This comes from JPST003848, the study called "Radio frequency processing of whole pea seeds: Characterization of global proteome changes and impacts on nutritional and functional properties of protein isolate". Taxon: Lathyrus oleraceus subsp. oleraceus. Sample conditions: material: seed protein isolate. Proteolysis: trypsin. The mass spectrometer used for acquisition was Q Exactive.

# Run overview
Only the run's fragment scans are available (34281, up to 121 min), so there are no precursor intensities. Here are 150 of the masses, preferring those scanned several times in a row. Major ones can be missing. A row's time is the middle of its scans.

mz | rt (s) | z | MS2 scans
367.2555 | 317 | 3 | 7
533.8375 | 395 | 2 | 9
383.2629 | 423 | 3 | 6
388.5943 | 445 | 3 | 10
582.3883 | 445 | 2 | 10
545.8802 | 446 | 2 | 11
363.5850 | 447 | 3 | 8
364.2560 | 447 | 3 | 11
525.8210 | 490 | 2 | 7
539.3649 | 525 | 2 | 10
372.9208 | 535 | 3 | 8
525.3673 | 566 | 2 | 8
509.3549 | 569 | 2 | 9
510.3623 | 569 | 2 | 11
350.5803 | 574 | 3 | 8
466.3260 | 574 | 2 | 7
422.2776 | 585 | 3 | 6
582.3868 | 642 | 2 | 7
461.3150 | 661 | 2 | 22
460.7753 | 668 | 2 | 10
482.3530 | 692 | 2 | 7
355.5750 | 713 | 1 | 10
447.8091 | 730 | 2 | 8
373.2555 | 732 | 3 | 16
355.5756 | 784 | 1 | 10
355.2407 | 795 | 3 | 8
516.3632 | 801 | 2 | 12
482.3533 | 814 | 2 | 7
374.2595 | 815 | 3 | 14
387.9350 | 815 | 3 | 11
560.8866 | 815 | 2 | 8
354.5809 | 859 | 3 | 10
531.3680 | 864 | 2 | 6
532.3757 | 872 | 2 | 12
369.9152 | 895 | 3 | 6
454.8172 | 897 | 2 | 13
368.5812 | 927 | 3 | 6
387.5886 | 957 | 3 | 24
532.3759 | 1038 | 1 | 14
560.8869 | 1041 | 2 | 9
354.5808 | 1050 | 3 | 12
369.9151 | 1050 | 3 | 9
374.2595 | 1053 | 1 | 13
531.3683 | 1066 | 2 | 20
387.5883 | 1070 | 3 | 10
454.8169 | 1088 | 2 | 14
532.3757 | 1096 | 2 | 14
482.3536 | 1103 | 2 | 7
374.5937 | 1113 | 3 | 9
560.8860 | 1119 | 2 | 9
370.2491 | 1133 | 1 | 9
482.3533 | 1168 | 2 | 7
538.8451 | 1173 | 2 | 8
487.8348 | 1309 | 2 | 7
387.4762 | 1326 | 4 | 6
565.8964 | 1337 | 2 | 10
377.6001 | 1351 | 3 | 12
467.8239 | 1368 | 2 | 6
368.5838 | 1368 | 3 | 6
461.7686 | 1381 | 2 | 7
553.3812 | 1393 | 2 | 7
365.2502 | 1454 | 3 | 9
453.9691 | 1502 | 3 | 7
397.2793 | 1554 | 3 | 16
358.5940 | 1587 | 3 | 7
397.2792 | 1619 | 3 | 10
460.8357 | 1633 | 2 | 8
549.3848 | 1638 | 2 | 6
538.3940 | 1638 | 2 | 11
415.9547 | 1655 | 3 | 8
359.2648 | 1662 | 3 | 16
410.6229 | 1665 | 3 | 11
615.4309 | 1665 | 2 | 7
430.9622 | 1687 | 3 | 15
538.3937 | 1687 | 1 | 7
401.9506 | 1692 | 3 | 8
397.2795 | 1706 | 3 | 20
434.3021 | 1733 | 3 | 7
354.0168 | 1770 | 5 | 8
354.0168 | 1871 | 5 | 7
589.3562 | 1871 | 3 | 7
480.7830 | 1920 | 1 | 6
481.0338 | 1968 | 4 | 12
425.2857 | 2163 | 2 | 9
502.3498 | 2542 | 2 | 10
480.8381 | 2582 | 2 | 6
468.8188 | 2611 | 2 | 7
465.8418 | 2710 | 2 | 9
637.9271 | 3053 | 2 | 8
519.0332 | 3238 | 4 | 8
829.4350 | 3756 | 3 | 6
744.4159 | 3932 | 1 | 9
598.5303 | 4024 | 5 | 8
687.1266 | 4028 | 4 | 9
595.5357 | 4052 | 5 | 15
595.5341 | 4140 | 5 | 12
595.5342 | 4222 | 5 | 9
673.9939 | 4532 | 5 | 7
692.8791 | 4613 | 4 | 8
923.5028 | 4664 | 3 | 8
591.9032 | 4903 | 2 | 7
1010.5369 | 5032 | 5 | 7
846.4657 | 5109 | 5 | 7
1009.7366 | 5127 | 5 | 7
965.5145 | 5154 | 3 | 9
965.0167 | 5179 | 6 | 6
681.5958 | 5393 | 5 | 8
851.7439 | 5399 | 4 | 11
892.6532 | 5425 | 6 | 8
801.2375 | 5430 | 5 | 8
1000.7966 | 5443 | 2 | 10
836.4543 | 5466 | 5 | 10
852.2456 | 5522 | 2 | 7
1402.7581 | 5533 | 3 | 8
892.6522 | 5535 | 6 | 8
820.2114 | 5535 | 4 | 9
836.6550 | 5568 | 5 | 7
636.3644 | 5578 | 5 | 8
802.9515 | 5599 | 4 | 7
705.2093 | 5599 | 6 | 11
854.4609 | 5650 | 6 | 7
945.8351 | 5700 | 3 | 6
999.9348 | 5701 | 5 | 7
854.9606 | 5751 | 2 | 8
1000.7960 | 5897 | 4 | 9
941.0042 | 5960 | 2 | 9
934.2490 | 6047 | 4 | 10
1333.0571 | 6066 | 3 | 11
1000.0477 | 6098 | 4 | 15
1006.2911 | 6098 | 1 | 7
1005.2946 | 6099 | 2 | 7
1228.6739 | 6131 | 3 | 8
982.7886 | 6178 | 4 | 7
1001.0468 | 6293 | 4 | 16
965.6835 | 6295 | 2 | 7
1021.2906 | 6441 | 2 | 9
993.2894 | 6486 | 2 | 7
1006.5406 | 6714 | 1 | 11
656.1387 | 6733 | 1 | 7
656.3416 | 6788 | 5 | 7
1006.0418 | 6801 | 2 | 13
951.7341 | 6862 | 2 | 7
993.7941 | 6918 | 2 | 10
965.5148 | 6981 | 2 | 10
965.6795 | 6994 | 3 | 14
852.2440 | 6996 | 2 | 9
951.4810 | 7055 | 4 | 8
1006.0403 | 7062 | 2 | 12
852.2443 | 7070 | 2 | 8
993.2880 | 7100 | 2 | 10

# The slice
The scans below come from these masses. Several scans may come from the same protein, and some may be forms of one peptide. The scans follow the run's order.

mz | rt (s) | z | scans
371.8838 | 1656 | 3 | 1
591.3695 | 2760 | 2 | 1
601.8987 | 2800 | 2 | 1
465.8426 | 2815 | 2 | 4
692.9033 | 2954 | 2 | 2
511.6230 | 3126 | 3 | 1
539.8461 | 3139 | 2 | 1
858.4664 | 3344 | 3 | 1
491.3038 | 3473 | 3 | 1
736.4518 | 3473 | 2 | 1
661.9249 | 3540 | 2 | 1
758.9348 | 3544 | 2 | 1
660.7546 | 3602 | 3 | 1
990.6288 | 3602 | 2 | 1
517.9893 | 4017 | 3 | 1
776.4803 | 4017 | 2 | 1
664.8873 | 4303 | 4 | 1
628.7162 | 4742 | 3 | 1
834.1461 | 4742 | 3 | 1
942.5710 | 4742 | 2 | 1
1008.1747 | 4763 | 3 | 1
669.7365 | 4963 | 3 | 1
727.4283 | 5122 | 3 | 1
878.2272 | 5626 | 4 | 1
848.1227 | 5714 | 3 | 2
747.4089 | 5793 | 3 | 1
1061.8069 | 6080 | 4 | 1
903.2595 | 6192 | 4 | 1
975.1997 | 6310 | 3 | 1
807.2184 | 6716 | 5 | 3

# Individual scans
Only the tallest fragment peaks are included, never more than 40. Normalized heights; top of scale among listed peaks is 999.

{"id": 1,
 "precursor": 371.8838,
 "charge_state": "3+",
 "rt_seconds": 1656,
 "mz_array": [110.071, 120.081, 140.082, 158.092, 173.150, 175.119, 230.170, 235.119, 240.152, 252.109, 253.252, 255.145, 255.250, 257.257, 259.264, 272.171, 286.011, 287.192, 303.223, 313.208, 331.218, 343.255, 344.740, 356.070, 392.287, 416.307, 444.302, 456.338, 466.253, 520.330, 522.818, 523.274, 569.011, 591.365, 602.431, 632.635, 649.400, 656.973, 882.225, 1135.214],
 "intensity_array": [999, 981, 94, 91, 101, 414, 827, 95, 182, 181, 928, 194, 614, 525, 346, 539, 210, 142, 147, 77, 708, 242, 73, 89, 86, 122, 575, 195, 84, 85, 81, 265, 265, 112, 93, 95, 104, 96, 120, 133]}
First choice: [TMT6plex]-TLFGGHPR, fairly high
Assignments:
- 175.119: y1
- 272.171: y2
- 466.253: y4
- 523.274: y5
- 331.218: b1
- 444.302: b2
- 591.365: b3
- 158.092: y1-NH3
- 255.145: y2-NH3
- 303.223: a1
- 416.307: a2
- 235.119: int. HP
- 252.109: int. GGH
- 110.071: H immonium
- 120.081: F immonium
- 230.170: intact tag

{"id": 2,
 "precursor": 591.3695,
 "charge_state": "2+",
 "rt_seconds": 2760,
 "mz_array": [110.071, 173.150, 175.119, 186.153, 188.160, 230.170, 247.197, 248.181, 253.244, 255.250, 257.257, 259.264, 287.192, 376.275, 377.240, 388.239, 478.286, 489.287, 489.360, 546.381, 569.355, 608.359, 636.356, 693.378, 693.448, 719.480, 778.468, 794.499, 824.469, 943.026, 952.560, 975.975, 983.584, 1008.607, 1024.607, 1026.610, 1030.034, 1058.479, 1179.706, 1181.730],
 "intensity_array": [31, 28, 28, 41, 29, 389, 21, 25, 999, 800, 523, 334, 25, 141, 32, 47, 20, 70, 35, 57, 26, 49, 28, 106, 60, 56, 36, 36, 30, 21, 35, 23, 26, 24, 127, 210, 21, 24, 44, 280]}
First choice: [TMT6plex]-GTTFGLK[TMT6plex], fairly high
Assignments:
- 376.275: y1
- 489.360: y2
- 546.381: y3
- 693.448: y4
- 794.499: y5
- 287.192: b1
- 388.239: b2
- 489.287: b3
- 636.356: b4
- 693.378: b5
- 608.359: a4
- 1181.730: precursor
- 230.170: intact tag

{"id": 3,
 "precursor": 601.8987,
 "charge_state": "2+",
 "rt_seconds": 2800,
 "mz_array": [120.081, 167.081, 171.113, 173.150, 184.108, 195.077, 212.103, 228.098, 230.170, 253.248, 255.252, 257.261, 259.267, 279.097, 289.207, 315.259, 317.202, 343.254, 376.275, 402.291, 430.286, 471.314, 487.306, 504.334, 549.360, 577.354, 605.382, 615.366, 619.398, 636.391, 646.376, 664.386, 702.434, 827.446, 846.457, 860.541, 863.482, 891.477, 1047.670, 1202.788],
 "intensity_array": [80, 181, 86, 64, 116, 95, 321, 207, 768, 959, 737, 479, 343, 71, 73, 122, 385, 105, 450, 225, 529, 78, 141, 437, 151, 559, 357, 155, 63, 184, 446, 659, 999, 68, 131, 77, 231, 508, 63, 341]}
First choice: [TMT6plex]-IAGITAAK[TMT6plex], fairly high
Assignments:
- 376.275: y1
- 619.398: y4
- 860.541: y7
- 343.254: b1
- 471.314: b3
- 430.286: y2-NH3
- 315.259: a1
- 1202.788: precursor
- 230.170: intact tag

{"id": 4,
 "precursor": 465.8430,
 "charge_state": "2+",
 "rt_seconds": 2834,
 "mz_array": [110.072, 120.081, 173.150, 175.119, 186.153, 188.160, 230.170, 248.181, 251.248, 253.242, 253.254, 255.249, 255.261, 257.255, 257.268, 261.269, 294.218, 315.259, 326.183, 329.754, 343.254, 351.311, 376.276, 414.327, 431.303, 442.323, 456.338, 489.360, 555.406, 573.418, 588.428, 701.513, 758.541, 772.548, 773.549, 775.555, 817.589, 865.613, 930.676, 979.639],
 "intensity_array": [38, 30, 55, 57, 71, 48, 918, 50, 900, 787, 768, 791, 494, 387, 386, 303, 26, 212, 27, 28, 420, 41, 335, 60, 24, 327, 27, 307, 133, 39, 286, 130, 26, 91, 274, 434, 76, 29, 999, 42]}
First choice: not identified

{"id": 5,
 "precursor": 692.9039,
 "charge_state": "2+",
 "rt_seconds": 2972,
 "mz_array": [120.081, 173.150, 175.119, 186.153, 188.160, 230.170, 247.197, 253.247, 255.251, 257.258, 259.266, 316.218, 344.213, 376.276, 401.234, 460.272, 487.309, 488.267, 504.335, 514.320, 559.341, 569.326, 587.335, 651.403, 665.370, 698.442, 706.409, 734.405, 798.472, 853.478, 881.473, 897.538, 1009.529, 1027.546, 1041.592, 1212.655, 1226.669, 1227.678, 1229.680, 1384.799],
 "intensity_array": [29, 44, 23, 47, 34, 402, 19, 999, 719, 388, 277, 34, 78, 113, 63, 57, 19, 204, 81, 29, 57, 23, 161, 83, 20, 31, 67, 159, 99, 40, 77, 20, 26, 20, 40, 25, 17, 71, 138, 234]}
First choice: [TMT6plex]-NGSVFFQK[TMT6plex], high
Assignments:
- 376.276: y1
- 504.335: y2
- 651.403: y3
- 798.472: y4
- 897.538: y5
- 1041.592: y7
- 344.213: b1
- 401.234: b2
- 488.267: b3
- 587.335: b4
- 734.405: b5
- 881.473: b6
- 1009.529: b7
- 487.309: y2-NH3
- 569.326: b4-H2O
- 316.218: a1
- 460.272: a3
- 559.341: a4
- 706.409: a5
- 853.478: a6
- 1384.799: precursor
- 120.081: F immonium
- 230.170: intact tag

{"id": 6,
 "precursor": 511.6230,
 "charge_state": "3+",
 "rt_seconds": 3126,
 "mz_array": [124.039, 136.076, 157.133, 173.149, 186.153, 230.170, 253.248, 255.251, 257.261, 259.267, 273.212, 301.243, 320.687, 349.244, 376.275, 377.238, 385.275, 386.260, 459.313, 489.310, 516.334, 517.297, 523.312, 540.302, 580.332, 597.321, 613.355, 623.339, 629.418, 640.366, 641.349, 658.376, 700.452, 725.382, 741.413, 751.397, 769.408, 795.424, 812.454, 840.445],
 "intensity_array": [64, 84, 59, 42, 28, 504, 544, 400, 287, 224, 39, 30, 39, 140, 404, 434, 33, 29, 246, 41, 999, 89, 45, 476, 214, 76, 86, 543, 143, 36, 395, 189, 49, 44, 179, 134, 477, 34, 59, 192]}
First choice: [TMT6plex]-FYTQALGM[Oxidation]K[TMT6plex], high
Assignments:
- 376.275: y1
- 523.312: y2
- 580.332: y3
- 377.238: b1
- 540.302: b2
- 641.349: b3
- 769.408: b4
- 840.445: b5
- 459.313: y2-CH4SO
- 516.334: y3-CH4SO
- 629.418: y4-CH4SO
- 700.452: y5-CH4SO
- 623.339: b3-H2O
- 751.397: b4-H2O
- 349.244: a1
- 613.355: a3
- 741.413: a4
- 812.454: a5
- 136.076: Y immonium
- 230.170: intact tag

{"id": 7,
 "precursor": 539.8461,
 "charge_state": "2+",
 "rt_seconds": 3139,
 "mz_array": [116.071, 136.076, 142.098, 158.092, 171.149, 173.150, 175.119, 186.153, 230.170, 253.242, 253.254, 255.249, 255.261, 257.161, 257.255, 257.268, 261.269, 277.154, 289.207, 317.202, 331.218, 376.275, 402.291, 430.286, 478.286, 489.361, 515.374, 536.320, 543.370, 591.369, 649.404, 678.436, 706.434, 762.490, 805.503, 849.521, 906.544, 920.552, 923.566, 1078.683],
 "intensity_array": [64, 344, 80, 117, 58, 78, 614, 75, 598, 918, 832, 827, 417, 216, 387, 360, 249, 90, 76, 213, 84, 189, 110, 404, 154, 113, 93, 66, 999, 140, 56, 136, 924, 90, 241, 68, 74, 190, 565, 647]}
First choice: [TMT6plex]-SLITLFR, low; [TMT6plex]-SLLTIFR, low
Assignments under the best match:
- 175.119: y1
- 536.320: y4
- 649.404: y5
- 762.490: y6
- 317.202: b1
- 430.286: b2
- 543.370: b3
- 158.092: y1-NH3
- 289.207: a1
- 402.291: a2
- 515.374: a3
- 1078.683: precursor
- 230.170: intact tag

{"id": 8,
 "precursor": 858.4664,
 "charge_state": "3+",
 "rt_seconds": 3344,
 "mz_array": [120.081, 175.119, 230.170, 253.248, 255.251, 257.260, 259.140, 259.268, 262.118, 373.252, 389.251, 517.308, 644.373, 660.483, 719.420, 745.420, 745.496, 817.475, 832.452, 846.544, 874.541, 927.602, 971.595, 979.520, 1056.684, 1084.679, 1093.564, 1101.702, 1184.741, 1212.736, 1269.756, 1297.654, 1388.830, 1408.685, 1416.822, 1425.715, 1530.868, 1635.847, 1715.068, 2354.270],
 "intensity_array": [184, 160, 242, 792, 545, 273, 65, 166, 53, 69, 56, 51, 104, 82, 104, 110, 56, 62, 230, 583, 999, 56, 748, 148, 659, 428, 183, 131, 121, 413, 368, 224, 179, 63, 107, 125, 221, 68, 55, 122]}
First choice: [TMT6plex]-TK[TMT6plex]GEPIQGFNFSTTAM[Oxidation]ITR, high
Assignments:
- 175.119: y1
- 389.251: y3
- 745.496: b3
- 373.252: b3++
- 874.541: b4
- 971.595: b5
- 1084.679: b6
- 1212.736: b7
- 1269.756: b8
- 1416.822: b9
- 1530.868: b10
- 259.140: y2-NH3
- 644.373: y6-CH4SO
- 745.420: y7-CH4SO
- 832.452: y8-CH4SO
- 979.520: y9-CH4SO
- 1093.564: y10-CH4SO
- 1297.654: y12-CH4SO
- 1425.715: y13-CH4SO
- 1635.847: y15-CH4SO
- 660.483: a2
- 846.544: a4
- 1056.684: a6
- 1184.741: a7
- 1388.830: a9
- 262.118: int. FN
- 120.081: F immonium
- 230.170: intact tag

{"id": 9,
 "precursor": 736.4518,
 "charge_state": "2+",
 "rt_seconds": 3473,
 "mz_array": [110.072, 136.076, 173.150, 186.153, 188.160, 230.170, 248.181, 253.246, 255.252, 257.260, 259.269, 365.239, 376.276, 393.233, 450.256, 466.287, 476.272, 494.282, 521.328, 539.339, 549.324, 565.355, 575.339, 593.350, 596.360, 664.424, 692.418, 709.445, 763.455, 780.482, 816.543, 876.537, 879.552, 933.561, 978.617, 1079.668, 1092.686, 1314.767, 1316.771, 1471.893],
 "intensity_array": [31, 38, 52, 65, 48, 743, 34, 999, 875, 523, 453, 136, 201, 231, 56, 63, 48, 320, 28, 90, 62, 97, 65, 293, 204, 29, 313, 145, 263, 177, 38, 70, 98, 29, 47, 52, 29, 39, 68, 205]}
First choice: [TMT6plex]-YTVVALGYK[TMT6plex], high
Assignments:
- 376.276: y1
- 539.339: y2
- 596.360: y3
- 709.445: y4
- 780.482: y5
- 879.552: y6
- 978.617: y7
- 1079.668: y8
- 393.233: b1
- 494.282: b2
- 593.350: b3
- 692.418: b4
- 763.455: b5
- 876.537: b6
- 933.561: b7
- 521.328: y2-H2O
- 476.272: b2-H2O
- 575.339: b3-H2O
- 365.239: a1
- 466.287: a2
- 565.355: a3
- 664.424: a4
- 1471.893: precursor
- 136.076: Y immonium
- 230.170: intact tag

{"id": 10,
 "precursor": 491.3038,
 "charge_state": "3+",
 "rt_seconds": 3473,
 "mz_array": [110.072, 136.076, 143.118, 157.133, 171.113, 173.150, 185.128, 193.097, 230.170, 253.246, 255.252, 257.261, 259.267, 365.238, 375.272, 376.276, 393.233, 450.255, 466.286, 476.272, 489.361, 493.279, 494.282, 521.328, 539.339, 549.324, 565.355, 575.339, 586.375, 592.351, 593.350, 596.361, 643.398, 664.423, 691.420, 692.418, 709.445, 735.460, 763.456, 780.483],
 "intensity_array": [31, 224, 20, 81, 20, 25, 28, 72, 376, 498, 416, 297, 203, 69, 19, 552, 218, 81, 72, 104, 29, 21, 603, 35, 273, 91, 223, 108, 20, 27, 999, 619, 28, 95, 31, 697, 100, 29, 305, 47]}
The same neutral mass as scan 9, at another charge and at about the same time. Shared peaks include that scan's b3, b4, b5, y1, y2, y3, y4 and y5.
First choice: [TMT6plex]-YTVVALGYK[TMT6plex], high
Assignments:
- 376.276: y1
- 539.339: y2
- 596.361: y3
- 709.445: y4
- 780.483: y5
- 393.233: b1
- 494.282: b2
- 593.350: b3
- 692.418: b4
- 763.456: b5
- 521.328: y2-H2O
- 476.272: b2-H2O
- 575.339: b3-H2O
- 365.238: a1
- 466.286: a2
- 565.355: a3
- 664.423: a4
- 735.460: a5
- 143.118: int. VA-CO
- 157.133: int. AL-CO
- 171.113: int. VA
- 185.128: int. AL
- 136.076: Y immonium
- 230.170: intact tag

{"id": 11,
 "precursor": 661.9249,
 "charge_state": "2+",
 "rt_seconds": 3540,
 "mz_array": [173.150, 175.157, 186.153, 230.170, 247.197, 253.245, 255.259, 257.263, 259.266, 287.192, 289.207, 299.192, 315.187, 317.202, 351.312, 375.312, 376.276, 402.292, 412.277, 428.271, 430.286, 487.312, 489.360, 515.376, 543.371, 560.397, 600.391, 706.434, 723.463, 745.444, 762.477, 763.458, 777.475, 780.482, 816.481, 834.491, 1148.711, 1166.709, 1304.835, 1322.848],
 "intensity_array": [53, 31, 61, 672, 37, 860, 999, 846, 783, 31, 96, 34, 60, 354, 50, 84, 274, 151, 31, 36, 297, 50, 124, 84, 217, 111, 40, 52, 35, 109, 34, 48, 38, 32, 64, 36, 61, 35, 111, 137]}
First choice: [TMT6plex]-GSLLSFLK[TMT6plex], medium; [TMT6plex]-GIYLSALK[TMT6plex], very low
Assignments under the best match:
- 376.276: y1
- 489.360: y2
- 723.463: y4
- 287.192: b1
- 487.312: b3
- 600.391: b4
- 834.491: b6
- 706.434: y4-NH3
- 816.481: b6-H2O
- 1322.848: precursor
- 230.170: intact tag

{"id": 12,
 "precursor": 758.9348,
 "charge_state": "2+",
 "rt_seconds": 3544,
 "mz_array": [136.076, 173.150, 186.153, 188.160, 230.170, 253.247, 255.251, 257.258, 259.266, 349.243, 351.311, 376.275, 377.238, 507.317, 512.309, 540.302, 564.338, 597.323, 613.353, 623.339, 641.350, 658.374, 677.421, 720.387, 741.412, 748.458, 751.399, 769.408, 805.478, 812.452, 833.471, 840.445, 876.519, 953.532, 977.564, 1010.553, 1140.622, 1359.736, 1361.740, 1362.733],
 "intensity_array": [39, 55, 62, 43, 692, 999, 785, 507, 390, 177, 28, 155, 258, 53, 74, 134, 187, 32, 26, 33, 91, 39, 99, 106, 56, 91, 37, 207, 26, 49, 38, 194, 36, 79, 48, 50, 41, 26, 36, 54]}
Relative to scan 6, this peptide measures about 15.99 Da lighter. Recurring here: that scan's b1, b2, b3, b4, b5 and y1. Moved by the same mass: scan 6's y2 to 507.317, y3 to 564.338.
First choice: [TMT6plex]-FYTQALGMK[TMT6plex], high
Assignments:
- 376.275: y1
- 507.317: y2
- 564.338: y3
- 677.421: y4
- 748.458: y5
- 876.519: y6
- 977.564: y7
- 1140.622: y8
- 377.238: b1
- 540.302: b2
- 641.350: b3
- 769.408: b4
- 840.445: b5
- 953.532: b6
- 1010.553: b7
- 623.339: b3-H2O
- 751.399: b4-H2O
- 349.243: a1
- 512.309: a2
- 613.353: a3
- 741.412: a4
- 812.452: a5
- 136.076: Y immonium
- 230.170: intact tag

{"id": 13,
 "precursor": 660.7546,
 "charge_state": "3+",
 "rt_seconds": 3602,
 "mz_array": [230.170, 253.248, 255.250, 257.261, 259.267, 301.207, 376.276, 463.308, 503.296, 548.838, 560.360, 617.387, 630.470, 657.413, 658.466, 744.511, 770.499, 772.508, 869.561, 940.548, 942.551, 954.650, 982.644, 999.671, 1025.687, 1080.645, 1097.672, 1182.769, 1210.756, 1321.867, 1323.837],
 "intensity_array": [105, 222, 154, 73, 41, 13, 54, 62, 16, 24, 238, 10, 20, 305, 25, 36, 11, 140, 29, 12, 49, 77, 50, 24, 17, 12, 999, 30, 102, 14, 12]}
First choice: [TMT6plex]-AK[TMT6plex]NPLDLLPPSK[TMT6plex], high
Assignments:
- 376.276: y1
- 463.308: y2
- 560.360: y3
- 657.413: y4
- 770.499: y5
- 301.207: b1
- 658.466: b2
- 772.508: b3
- 869.561: b4
- 982.644: b5
- 1097.672: b6
- 1210.756: b7
- 1323.837: b8
- 1080.645: b6-NH3
- 630.470: a2
- 744.511: a3
- 954.650: a5
- 230.170: intact tag

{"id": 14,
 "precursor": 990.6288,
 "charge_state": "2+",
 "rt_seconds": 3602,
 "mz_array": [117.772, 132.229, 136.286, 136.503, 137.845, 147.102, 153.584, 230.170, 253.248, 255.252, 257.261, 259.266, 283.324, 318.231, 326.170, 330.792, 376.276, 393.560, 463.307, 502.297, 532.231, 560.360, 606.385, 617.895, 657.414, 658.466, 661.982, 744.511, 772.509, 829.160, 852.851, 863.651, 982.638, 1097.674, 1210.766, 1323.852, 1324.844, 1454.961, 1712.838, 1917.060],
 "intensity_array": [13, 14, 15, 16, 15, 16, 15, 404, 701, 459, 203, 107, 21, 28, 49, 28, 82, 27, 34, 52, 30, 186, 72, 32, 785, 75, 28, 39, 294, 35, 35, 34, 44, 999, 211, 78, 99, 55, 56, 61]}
Same neutral mass as scan 13, in a different charge state and at about the same time. Recurring here: scan 13's b5, b6, b7, b8, y1, y2, y3 and y4.
First choice: [TMT6plex]-AK[TMT6plex]NPLDLLPPSK[TMT6plex], high
Assignments:
- 376.276: y1
- 463.307: y2
- 560.360: y3
- 657.414: y4
- 658.466: b2
- 772.509: b3
- 982.638: b5
- 1097.674: b6
- 1210.766: b7
- 1323.852: b8
- 744.511: a3
- 326.170: int. PLD
- 230.170: intact tag
- 1324.844: b8 M+1

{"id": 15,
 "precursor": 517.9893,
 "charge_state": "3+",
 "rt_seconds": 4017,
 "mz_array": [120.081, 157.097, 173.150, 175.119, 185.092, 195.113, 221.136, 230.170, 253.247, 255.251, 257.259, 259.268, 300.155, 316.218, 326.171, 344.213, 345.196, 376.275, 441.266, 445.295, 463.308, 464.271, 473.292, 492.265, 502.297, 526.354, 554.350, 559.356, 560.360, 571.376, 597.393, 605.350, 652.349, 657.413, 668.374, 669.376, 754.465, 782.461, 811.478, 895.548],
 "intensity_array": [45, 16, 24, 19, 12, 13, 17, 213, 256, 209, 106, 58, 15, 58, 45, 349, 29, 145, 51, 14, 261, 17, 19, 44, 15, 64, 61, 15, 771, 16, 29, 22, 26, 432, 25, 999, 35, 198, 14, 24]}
Compared with scan 13, this peptide measures about 428.30 Da lighter. Recurring here: scan 13's y1, y2, y3 and y4. Moved by the same mass: that scan's b3 to 344.213 (b1 here), b4 to 441.266 (b2 here), b5 to 554.350 (b3 here), b6 to 669.376 (b4 here), b7 to 782.461 (b5 here).
First choice: [TMT6plex]-NPLDLLPPSK[TMT6plex], high
Assignments:
- 376.275: y1
- 463.308: y2
- 560.360: y3
- 657.413: y4
- 344.213: b1
- 441.266: b2
- 554.350: b3
- 669.376: b4
- 782.461: b5
- 895.548: b6
- 445.295: y2-H2O
- 652.349: b4-NH3
- 316.218: a1
- 526.354: a3
- 754.465: a5
- 157.097: int. PS-CO
- 185.092: int. PS
- 195.113: int. PP
- 326.171: int. PLD
- 230.170: intact tag

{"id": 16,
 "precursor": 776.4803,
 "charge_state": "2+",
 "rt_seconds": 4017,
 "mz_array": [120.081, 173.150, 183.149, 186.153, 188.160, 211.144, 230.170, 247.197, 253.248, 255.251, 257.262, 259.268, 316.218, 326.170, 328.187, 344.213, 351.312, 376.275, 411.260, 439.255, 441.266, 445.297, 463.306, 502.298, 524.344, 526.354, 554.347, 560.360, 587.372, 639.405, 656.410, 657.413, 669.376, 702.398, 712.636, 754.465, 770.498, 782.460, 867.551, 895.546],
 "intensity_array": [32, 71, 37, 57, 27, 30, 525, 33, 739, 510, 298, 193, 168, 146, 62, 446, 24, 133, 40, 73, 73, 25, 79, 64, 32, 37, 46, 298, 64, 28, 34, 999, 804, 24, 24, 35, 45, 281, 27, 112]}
Same neutral mass as scan 15, in a different charge state and at about the same time. The peaks in common include scan 15's b3, b4, b5, b6, y1, y2, y3 and y4.
First choice: [TMT6plex]-NPLDLLPPSK[TMT6plex], high
Assignments:
- 376.275: y1
- 463.306: y2
- 560.360: y3
- 657.413: y4
- 770.498: y5
- 344.213: b1
- 441.266: b2
- 554.347: b3
- 669.376: b4
- 782.460: b5
- 895.546: b6
- 445.297: y2-H2O
- 639.405: y4-H2O
- 316.218: a1
- 526.354: a3
- 754.465: a5
- 867.551: a6
- 183.149: int. PL-CO
- 211.144: int. PL
- 326.170: int. PLD
- 439.255: int. PLDL
- 230.170: intact tag

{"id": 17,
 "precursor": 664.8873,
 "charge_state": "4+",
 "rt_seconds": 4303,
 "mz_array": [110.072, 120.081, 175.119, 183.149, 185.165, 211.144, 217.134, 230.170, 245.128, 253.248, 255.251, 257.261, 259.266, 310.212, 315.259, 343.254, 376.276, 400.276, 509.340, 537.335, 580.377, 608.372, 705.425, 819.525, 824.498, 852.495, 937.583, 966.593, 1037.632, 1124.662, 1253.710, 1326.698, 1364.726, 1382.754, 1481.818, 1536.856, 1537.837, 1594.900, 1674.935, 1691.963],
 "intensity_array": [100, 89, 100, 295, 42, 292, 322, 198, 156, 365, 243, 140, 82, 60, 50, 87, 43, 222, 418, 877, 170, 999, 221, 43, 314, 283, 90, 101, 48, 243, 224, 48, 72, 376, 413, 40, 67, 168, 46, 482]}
First choice: [TMT6plex]-LGHAPFIPLVEESAFSSLK[TMT6plex]R, high
Assignments:
- 175.119: y1
- 819.525: y5
- 966.593: y6
- 1037.632: y7
- 1124.662: y8
- 1253.710: y9
- 1382.754: y10
- 1481.818: y11
- 1594.900: y12
- 1691.963: y13
- 343.254: b1
- 400.276: b2
- 537.335: b3
- 608.372: b4
- 705.425: b5
- 852.495: b6
- 1364.726: y10-H2O
- 1674.935: y13-NH3
- 315.259: a1
- 509.340: a3
- 580.377: a4
- 824.498: a6
- 183.149: int. IP-CO
- 211.144: int. IP
- 217.134: int. PF-CO
- 245.128: int. PF
- 310.212: int. PLV
- 110.072: H immonium
- 120.081: F immonium
- 230.170: intact tag

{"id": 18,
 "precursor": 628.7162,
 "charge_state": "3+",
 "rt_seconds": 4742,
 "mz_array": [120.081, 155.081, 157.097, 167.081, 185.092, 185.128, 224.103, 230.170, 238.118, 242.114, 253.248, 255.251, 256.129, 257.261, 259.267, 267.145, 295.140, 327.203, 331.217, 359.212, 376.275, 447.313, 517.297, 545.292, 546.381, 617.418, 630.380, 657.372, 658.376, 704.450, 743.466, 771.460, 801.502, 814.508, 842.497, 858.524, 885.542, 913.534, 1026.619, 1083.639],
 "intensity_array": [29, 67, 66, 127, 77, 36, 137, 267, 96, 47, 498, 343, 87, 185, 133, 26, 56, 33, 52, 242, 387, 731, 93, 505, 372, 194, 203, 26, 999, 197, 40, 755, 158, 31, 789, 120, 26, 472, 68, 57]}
First choice: [TMT6plex]-EWIIAALGPSAVAK[TMT6plex], high
Assignments:
- 376.275: y1
- 447.313: y2
- 546.381: y3
- 617.418: y4
- 704.450: y5
- 801.502: y6
- 858.524: y7
- 359.212: b1
- 545.292: b2
- 658.376: b3
- 771.460: b4
- 842.497: b5
- 913.534: b6
- 1026.619: b7
- 1083.639: b8
- 331.217: a1
- 517.297: a2
- 630.380: a3
- 743.466: a4
- 885.542: a6
- 155.081: int. GP
- 157.097: int. PS-CO
- 167.081: int. PS-H2O
- 185.092: int. PS
- 185.128: int. IA
- 224.103: int. GPS-H2O
- 238.118: int. PSA-H2O
- 242.114: int. GPS
- 256.129: int. PSA
- 230.170: intact tag

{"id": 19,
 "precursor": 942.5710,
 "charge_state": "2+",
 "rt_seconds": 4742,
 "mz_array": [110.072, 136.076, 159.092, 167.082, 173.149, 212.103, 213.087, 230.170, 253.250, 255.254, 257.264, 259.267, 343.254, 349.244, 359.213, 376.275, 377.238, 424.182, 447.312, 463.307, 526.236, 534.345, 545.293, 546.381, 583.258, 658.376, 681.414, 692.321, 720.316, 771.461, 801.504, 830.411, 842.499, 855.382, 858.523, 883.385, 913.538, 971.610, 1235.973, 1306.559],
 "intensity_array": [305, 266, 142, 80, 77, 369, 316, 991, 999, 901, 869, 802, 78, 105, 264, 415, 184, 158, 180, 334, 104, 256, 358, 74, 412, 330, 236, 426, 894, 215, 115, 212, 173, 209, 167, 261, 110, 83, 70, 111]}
Same neutral mass as scan 18, at another charge and at about the same time. The peaks in common include that scan's b4, b5, b6, y1, y2, y3, y6 and y7.
First choice: [TMT6plex]-EWIIAALGPSAVAK[TMT6plex], high
Assignments:
- 376.275: y1
- 447.312: y2
- 546.381: y3
- 801.504: y6
- 858.523: y7
- 971.610: y8
- 359.213: b1
- 545.293: b2
- 658.376: b3
- 771.461: b4
- 842.499: b5
- 913.538: b6
- 159.092: W immonium
- 230.170: intact tag

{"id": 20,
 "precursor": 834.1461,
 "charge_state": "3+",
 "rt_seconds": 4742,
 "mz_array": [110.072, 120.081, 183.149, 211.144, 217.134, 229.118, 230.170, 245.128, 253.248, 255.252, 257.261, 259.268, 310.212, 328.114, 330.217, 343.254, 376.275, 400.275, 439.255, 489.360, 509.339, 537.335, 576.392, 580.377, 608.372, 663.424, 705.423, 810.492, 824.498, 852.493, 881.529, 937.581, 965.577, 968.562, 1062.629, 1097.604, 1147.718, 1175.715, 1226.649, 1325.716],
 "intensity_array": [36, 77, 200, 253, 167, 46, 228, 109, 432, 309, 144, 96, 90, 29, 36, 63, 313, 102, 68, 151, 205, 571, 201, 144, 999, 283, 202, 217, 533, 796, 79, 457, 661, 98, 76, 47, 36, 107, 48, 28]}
Relative to scan 17, this peptide measures about 156.10 Da lighter. The peaks in common include scan 17's b1, b2, b3, b4, b5 and b6. Moved by the same mass: that scan's y5 to 663.424 (y4 here), y6 to 810.492 (y5 here), y7 to 881.529 (y6 here), y8 to 968.562 (y7 here), y9 to 1097.604 (y8 here).
First choice: [TMT6plex]-LGHAPFIPLVEESAFSSLK[TMT6plex], high
Assignments:
- 376.275: y1
- 489.360: y2
- 576.392: y3
- 663.424: y4
- 810.492: y5
- 881.529: y6
- 968.562: y7
- 1097.604: y8
- 1226.649: y9
- 1325.716: y10
- 343.254: b1
- 400.275: b2
- 537.335: b3
- 608.372: b4
- 705.423: b5
- 852.493: b6
- 965.577: b7
- 1062.629: b8
- 1175.715: b9
- 509.339: a3
- 580.377: a4
- 824.498: a6
- 937.581: a7
- 1147.718: a9
- 183.149: int. IP-CO
- 211.144: int. IP
- 217.134: int. PF-CO
- 229.118: int. VE
- 245.128: int. PF
- 310.212: int. PLV
- 439.255: int. PLVE
- 110.072: H immonium
- 120.081: F immonium
- 230.170: intact tag

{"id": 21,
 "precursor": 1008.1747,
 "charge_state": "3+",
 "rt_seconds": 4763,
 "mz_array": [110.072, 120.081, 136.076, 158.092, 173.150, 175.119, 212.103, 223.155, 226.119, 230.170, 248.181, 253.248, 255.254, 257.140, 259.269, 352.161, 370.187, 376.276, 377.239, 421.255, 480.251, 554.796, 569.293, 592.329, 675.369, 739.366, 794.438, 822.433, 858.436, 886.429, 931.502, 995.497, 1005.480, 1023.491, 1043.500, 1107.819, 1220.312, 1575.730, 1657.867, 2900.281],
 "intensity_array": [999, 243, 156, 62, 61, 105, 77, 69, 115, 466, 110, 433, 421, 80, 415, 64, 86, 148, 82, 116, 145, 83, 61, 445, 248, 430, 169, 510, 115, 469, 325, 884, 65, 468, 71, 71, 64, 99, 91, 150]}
First choice: [TMT6plex]-FSQM[Oxidation]FHLIPTPQGSYYVMNDVFR, fairly high
Assignments:
- 175.119: y1
- 421.255: y3
- 1043.500: y8
- 1575.730: y13
- 377.239: b1
- 592.329: b3
- 739.366: b4
- 886.429: b5
- 1023.491: b6
- 158.092: y1-NH3
- 675.369: b4-CH4SO
- 822.433: b5-CH4SO
- 1005.480: b6-H2O
- 858.436: a5
- 995.497: a6
- 226.119: int. PQ
- 110.072: H immonium
- 120.081: F immonium
- 136.076: Y immonium
- 230.170: intact tag

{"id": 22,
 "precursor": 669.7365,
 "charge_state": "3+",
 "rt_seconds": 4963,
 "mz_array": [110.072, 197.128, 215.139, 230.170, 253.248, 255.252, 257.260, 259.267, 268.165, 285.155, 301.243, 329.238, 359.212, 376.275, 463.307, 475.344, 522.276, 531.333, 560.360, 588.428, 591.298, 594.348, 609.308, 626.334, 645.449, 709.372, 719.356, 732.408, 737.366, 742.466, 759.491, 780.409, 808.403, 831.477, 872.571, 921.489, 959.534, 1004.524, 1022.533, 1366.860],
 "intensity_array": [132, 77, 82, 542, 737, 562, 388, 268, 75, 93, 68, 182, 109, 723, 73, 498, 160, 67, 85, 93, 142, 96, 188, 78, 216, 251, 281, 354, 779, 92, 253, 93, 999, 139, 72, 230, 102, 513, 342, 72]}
First choice: [TMT6plex]-EYSQALTLLNGLVK[TMT6plex], high
Assignments:
- 376.275: y1
- 475.344: y2
- 588.428: y3
- 645.449: y4
- 759.491: y5
- 872.571: y6
- 359.212: b1
- 522.276: b2
- 609.308: b3
- 737.366: b4
- 808.403: b5
- 921.489: b6
- 1022.533: b7
- 742.466: y5-NH3
- 591.298: b3-H2O
- 719.356: b4-H2O
- 1004.524: b7-H2O
- 709.372: a4
- 780.409: a5
- 197.128: int. LT-H2O
- 215.139: int. LT
- 285.155: int. LNG
- 230.170: intact tag

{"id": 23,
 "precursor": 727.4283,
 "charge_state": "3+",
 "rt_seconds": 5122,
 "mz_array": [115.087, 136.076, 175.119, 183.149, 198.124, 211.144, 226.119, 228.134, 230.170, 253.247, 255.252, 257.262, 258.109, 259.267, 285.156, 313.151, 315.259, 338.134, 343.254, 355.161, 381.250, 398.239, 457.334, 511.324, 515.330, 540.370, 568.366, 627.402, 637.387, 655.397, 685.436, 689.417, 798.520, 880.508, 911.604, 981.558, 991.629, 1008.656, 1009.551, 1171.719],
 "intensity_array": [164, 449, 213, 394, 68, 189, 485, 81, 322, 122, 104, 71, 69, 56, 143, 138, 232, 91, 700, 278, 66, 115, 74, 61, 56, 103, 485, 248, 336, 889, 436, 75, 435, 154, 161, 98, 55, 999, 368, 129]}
First choice: [TMT6plex]-LPQSPQEYPILGLNLLR, high
Assignments:
- 175.119: y1
- 515.330: y4
- 685.436: y6
- 798.520: y7
- 911.604: y8
- 1008.656: y9
- 1171.719: y10
- 343.254: b1
- 568.366: b3
- 655.397: b4
- 880.508: b6
- 1009.551: b7
- 991.629: y9-NH3
- 637.387: b4-H2O
- 315.259: a1
- 540.370: a3
- 627.402: a4
- 981.558: a7
- 183.149: int. PI-CO
- 198.124: int. PQ-CO
- 211.144: int. PI
- 226.119: int. PQ
- 228.134: int. LN
- 258.109: int. QE
- 285.156: int. GLN
- 313.151: int. PQS
- 355.161: int. PQE
- 381.250: int. PILG
- 398.239: int. LGLN
- 136.076: Y immonium
- 230.170: intact tag

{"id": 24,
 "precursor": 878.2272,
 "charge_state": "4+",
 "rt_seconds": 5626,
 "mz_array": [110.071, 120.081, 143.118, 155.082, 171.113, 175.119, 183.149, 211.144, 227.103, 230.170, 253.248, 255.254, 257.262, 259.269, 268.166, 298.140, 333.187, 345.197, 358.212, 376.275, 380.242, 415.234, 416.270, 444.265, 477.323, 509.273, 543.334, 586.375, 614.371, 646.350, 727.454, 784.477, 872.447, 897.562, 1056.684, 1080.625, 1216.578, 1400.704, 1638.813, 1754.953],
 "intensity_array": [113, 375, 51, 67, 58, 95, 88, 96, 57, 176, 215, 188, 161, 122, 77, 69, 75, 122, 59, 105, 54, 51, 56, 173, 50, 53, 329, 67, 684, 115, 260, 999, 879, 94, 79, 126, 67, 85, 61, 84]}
First choice: [TMT6plex]-DVVAIGIGGSFLGPLFVHTALQTDPEAIESAR, fairly high
Assignments:
- 175.119: y1
- 333.187: y3
- 646.350: y6
- 872.447: y8
- 1216.578: y11
- 1400.704: y13
- 1638.813: y15
- 345.197: b1
- 444.265: b2
- 543.334: b3
- 614.371: b4
- 727.454: b5
- 784.477: b6
- 897.562: b7
- 1080.625: b10-H2O
- 416.270: a2
- 586.375: a4
- 143.118: int. VA-CO
- 155.082: int. GP
- 171.113: int. VA
- 183.149: int. PL-CO
- 211.144: int. PL
- 227.103: int. PE
- 268.166: int. LGP
- 298.140: int. PEA
- 358.212: int. PLF
- 415.234: int. FLGP
- 110.071: H immonium
- 120.081: F immonium
- 230.170: intact tag

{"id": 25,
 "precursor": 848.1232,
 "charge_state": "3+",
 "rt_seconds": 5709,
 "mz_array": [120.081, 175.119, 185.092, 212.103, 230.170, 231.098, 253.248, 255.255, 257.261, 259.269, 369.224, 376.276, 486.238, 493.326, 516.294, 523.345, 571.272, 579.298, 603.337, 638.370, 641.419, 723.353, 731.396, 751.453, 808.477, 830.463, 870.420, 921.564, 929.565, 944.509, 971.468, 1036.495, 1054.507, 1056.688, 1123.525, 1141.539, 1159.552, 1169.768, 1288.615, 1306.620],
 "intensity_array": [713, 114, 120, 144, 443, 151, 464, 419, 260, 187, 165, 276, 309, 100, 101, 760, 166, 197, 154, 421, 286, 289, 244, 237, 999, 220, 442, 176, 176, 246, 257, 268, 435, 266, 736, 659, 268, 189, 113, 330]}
First choice: [TMT6plex]-FSDGSFTTSFITTIGIDFK[TMT6plex], high
Assignments:
- 376.276: y1
- 523.345: y2
- 638.370: y3
- 751.453: y4
- 808.477: y5
- 921.564: y6
- 579.298: b3
- 723.353: b5
- 870.420: b6
- 971.468: b7
- 1159.552: b9
- 1306.620: b10
- 1054.507: b8-H2O
- 1141.539: b9-H2O
- 1288.615: b10-H2O
- 120.081: F immonium
- 230.170: intact tag

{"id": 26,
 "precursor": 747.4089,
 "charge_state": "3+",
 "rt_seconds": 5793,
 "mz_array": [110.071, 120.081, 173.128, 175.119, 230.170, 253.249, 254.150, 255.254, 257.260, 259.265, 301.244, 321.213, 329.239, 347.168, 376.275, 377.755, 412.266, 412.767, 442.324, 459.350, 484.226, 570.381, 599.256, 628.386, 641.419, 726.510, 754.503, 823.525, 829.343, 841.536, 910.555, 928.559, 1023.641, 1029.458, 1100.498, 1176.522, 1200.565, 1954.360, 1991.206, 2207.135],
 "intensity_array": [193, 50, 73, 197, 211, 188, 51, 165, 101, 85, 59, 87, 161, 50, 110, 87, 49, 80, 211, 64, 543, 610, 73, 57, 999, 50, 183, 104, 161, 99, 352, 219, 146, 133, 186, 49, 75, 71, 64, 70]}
First choice: [TMT6plex]-VLQALSSLVASLTEDHGDR, high
Assignments:
- 175.119: y1
- 347.168: y3
- 484.226: y4
- 599.256: y5
- 829.343: y7
- 1029.458: y9
- 1100.498: y10
- 329.239: b1
- 442.324: b2
- 570.381: b3
- 641.419: b4
- 754.503: b5
- 841.536: b6
- 928.559: b7
- 823.525: b6-H2O
- 910.555: b7-H2O
- 1023.641: b8-H2O
- 301.244: a1
- 726.510: a5
- 110.071: H immonium
- 230.170: intact tag

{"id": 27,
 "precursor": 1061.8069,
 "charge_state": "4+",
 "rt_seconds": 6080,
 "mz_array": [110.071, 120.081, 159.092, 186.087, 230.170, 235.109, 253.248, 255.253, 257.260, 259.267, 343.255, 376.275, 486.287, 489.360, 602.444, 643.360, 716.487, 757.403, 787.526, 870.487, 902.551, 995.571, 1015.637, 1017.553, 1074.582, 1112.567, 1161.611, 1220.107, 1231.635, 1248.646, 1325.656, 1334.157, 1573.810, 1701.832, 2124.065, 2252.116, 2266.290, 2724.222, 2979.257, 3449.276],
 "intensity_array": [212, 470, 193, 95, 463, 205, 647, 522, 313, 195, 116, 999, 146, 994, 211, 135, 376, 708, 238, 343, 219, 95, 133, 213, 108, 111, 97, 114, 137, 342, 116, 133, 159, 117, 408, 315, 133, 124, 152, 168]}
First choice: [TMT6plex]-LGENNLFGSSPIDQAHVDQWIDFSSLEIDANLLK[TMT6plex], high
Assignments:
- 376.275: y1
- 489.360: y2
- 602.444: y3
- 716.487: y4
- 787.526: y5
- 902.551: y6
- 1015.637: y7
- 343.255: b1
- 643.360: b4
- 757.403: b5
- 870.487: b6
- 1017.553: b7
- 1074.582: b8
- 1161.611: b9
- 1248.646: b10
- 1573.810: b13
- 2124.065: b18
- 2252.116: b19
- 186.087: int. AN
- 235.109: int. FS
- 110.071: H immonium
- 120.081: F immonium
- 159.092: W immonium
- 230.170: intact tag

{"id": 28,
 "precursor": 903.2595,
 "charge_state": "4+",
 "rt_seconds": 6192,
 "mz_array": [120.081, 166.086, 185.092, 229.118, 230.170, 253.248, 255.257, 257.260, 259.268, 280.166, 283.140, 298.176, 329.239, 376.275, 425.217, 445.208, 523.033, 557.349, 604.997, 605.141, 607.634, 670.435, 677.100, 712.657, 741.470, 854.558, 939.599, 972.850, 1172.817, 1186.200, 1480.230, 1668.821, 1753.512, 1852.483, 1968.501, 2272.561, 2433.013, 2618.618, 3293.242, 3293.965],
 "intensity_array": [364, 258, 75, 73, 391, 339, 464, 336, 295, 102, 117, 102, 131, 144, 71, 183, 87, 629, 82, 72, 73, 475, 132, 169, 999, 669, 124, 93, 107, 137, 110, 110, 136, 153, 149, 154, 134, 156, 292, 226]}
First choice: no peptide assigned

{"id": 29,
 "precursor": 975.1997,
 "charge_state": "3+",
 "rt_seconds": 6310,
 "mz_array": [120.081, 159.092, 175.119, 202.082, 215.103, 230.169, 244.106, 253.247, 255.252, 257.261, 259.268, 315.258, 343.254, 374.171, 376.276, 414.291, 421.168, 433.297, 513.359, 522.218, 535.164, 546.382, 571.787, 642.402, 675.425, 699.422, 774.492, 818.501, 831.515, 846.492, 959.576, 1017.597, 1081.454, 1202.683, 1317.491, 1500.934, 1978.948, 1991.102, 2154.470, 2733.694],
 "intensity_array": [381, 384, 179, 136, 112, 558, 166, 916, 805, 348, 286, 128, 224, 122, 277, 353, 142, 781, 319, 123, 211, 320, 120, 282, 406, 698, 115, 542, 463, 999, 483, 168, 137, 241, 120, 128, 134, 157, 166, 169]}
First choice: [TMT6plex]-IAVEGFIWGINSFDQWGVELGK[TMT6plex], high
Assignments:
- 376.276: y1
- 433.297: y2
- 546.382: y3
- 675.425: y4
- 774.492: y5
- 831.515: y6
- 1017.597: y7
- 343.254: b1
- 414.291: b2
- 513.359: b3
- 642.402: b4
- 699.422: b5
- 846.492: b6
- 959.576: b7
- 1202.683: b9
- 315.258: a1
- 818.501: a6
- 202.082: int. NS
- 244.106: int. WG
- 120.081: F immonium
- 159.092: W immonium
- 230.169: intact tag

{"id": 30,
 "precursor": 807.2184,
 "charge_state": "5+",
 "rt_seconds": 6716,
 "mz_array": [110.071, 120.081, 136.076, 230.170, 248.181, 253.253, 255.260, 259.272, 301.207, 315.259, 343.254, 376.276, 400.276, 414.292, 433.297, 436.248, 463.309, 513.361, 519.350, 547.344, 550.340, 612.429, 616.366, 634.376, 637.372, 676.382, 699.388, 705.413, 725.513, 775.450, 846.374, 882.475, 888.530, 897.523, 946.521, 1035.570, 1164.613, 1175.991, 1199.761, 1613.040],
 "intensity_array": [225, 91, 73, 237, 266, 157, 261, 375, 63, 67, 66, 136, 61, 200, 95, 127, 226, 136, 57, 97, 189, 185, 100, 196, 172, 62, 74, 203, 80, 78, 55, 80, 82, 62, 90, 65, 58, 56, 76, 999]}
First choice: no peptide assigned

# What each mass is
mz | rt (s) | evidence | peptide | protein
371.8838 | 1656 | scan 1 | [TMT6plex]-TLFGGHPR | a variant or close relative of HECT-type E3 ubiquitin transferase (A0A9D4YBI5)
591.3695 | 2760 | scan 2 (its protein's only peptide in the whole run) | [TMT6plex]-GTTFGLK[TMT6plex] | coproporphyrinogen oxidase (A0A9D4Y9E5) (rests on one peptide)
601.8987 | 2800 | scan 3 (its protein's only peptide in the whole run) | [TMT6plex]-IAGITAAK[TMT6plex] | cyclic pyranopterin monophosphate synthase (A0A9D5ADM7) (rests on one peptide)
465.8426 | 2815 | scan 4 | unknown | -
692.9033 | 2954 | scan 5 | [TMT6plex]-NGSVFFQK[TMT6plex] | 26S proteasome non-ATPase regulatory subunit 8 A (A0A9D5A2Z4)
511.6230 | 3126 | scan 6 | [TMT6plex]-FYTQALGM[Oxidation]K[TMT6plex] | lactoylglutathione lyase (A0A9D5AMM0)
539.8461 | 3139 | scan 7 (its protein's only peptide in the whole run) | [TMT6plex]-SLITLFR (I or L uncertain) | Protein SDA1 (A0A9D5B7Z5) (rests on one peptide)
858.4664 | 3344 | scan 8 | [TMT6plex]-TK[TMT6plex]GEPIQGFNFSTTAM[Oxidation]ITR | Glucose-6-phosphate isomerase (A0A9D5BGG4)
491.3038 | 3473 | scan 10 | [TMT6plex]-YTVVALGYK[TMT6plex] | lactoylglutathione lyase (A0A9D5AMM0)
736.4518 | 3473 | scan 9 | [TMT6plex]-YTVVALGYK[TMT6plex] | lactoylglutathione lyase (A0A9D5AMM0)
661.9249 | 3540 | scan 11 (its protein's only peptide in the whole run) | [TMT6plex]-GSLLSFLK[TMT6plex] (uncertain) | Nardilysin-like (A0A9D4WSP5), if the peptide is right (rests on one peptide)
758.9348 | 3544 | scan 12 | [TMT6plex]-FYTQALGMK[TMT6plex] | lactoylglutathione lyase (A0A9D5AMM0)
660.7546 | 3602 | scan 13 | [TMT6plex]-AK[TMT6plex]NPLDLLPPSK[TMT6plex] | Elongation factor 1-gamma (A0A9D5BRZ7)
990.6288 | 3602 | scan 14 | [TMT6plex]-AK[TMT6plex]NPLDLLPPSK[TMT6plex] | Elongation factor 1-gamma (A0A9D5BRZ7)
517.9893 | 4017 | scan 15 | [TMT6plex]-NPLDLLPPSK[TMT6plex] | Elongation factor 1-gamma (A0A9D5BRZ7)
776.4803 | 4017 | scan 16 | [TMT6plex]-NPLDLLPPSK[TMT6plex] | Elongation factor 1-gamma (A0A9D5BRZ7)
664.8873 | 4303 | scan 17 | [TMT6plex]-LGHAPFIPLVEESAFSSLK[TMT6plex]R | Elongation factor 1-gamma (A0A9D5BRZ7)
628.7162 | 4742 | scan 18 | [TMT6plex]-EWIIAALGPSAVAK[TMT6plex] | Glucose-6-phosphate isomerase (A0A9D5BGG4)
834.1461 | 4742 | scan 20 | [TMT6plex]-LGHAPFIPLVEESAFSSLK[TMT6plex] | Elongation factor 1-gamma (A0A9D5BRZ7)
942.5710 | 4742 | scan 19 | [TMT6plex]-EWIIAALGPSAVAK[TMT6plex] | Glucose-6-phosphate isomerase (A0A9D5BGG4)
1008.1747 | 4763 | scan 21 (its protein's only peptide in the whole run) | [TMT6plex]-FSQM[Oxidation]FHLIPTPQGSYYVMNDVFR | Nuclear transport factor 2B (A0A9D4WNU8) (rests on one peptide)
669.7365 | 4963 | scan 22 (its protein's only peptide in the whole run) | [TMT6plex]-EYSQALTLLNGLVK[TMT6plex] | 26S proteasome regulatory subunit rpn6 (A0A9D4W111) (rests on one peptide)
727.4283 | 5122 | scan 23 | [TMT6plex]-LPQSPQEYPILGLNLLR | 26S proteasome non-ATPase regulatory subunit 8 A (A0A9D5A2Z4)
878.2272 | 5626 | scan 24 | [TMT6plex]-DVVAIGIGGSFLGPLFVHTALQTDPEAIESAR | Glucose-6-phosphate isomerase (A0A9D5BGG4)
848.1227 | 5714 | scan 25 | [TMT6plex]-FSDGSFTTSFITTIGIDFK[TMT6plex] | Ras- protein RABE1a (A0A9D4XRM0)
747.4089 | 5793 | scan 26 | [TMT6plex]-VLQALSSLVASLTEDHGDR | HECT-type E3 ubiquitin transferase (A0A9D4YBI5)
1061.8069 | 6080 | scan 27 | [TMT6plex]-LGENNLFGSSPIDQAHVDQWIDFSSLEIDANLLK[TMT6plex] | Elongation factor 1-gamma (A0A9D5BRZ7)
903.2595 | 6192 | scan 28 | unknown | -
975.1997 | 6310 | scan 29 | [TMT6plex]-IAVEGFIWGINSFDQWGVELGK[TMT6plex] | Glucose-6-phosphate isomerase (A0A9D5BGG4)
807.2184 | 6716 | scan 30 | unknown | -

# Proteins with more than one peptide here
- Scans 1 and 26: 2 peptides of HECT-type E3 ubiquitin transferase (KIW84_022051, A0A9D4YBI5) or of its close relatives.
- Scans 5 and 23: 2 peptides of 26S proteasome non-ATPase regulatory subunit 8 A (KIW84_060552, A0A9D5A2Z4). These scans cover residues 99-115 and 230-237 of its 267 residues.
- Scans 6, 9, 10 and 12: 2 peptides of lactoylglutathione lyase (KIW84_040171, A0A9D5AMM0). These scans cover residues 33-41 and 183-191 of its 282 residues.
- Scans 8, 18, 19, 24 and 29: 4 peptides of Glucose-6-phosphate isomerase (KIW84_011990, A0A9D5BGG4). These scans cover residues 148-179, 229-242, 495-516 and 531-549 of its 568 residues.
- Scans 13, 14, 15, 16, 17, 20 and 27: 5 peptides of Elongation factor 1-gamma (KIW84_015908, A0A9D5BRZ7). These scans cover residues 77-110, 116-135 and 256-267 of its 416 residues.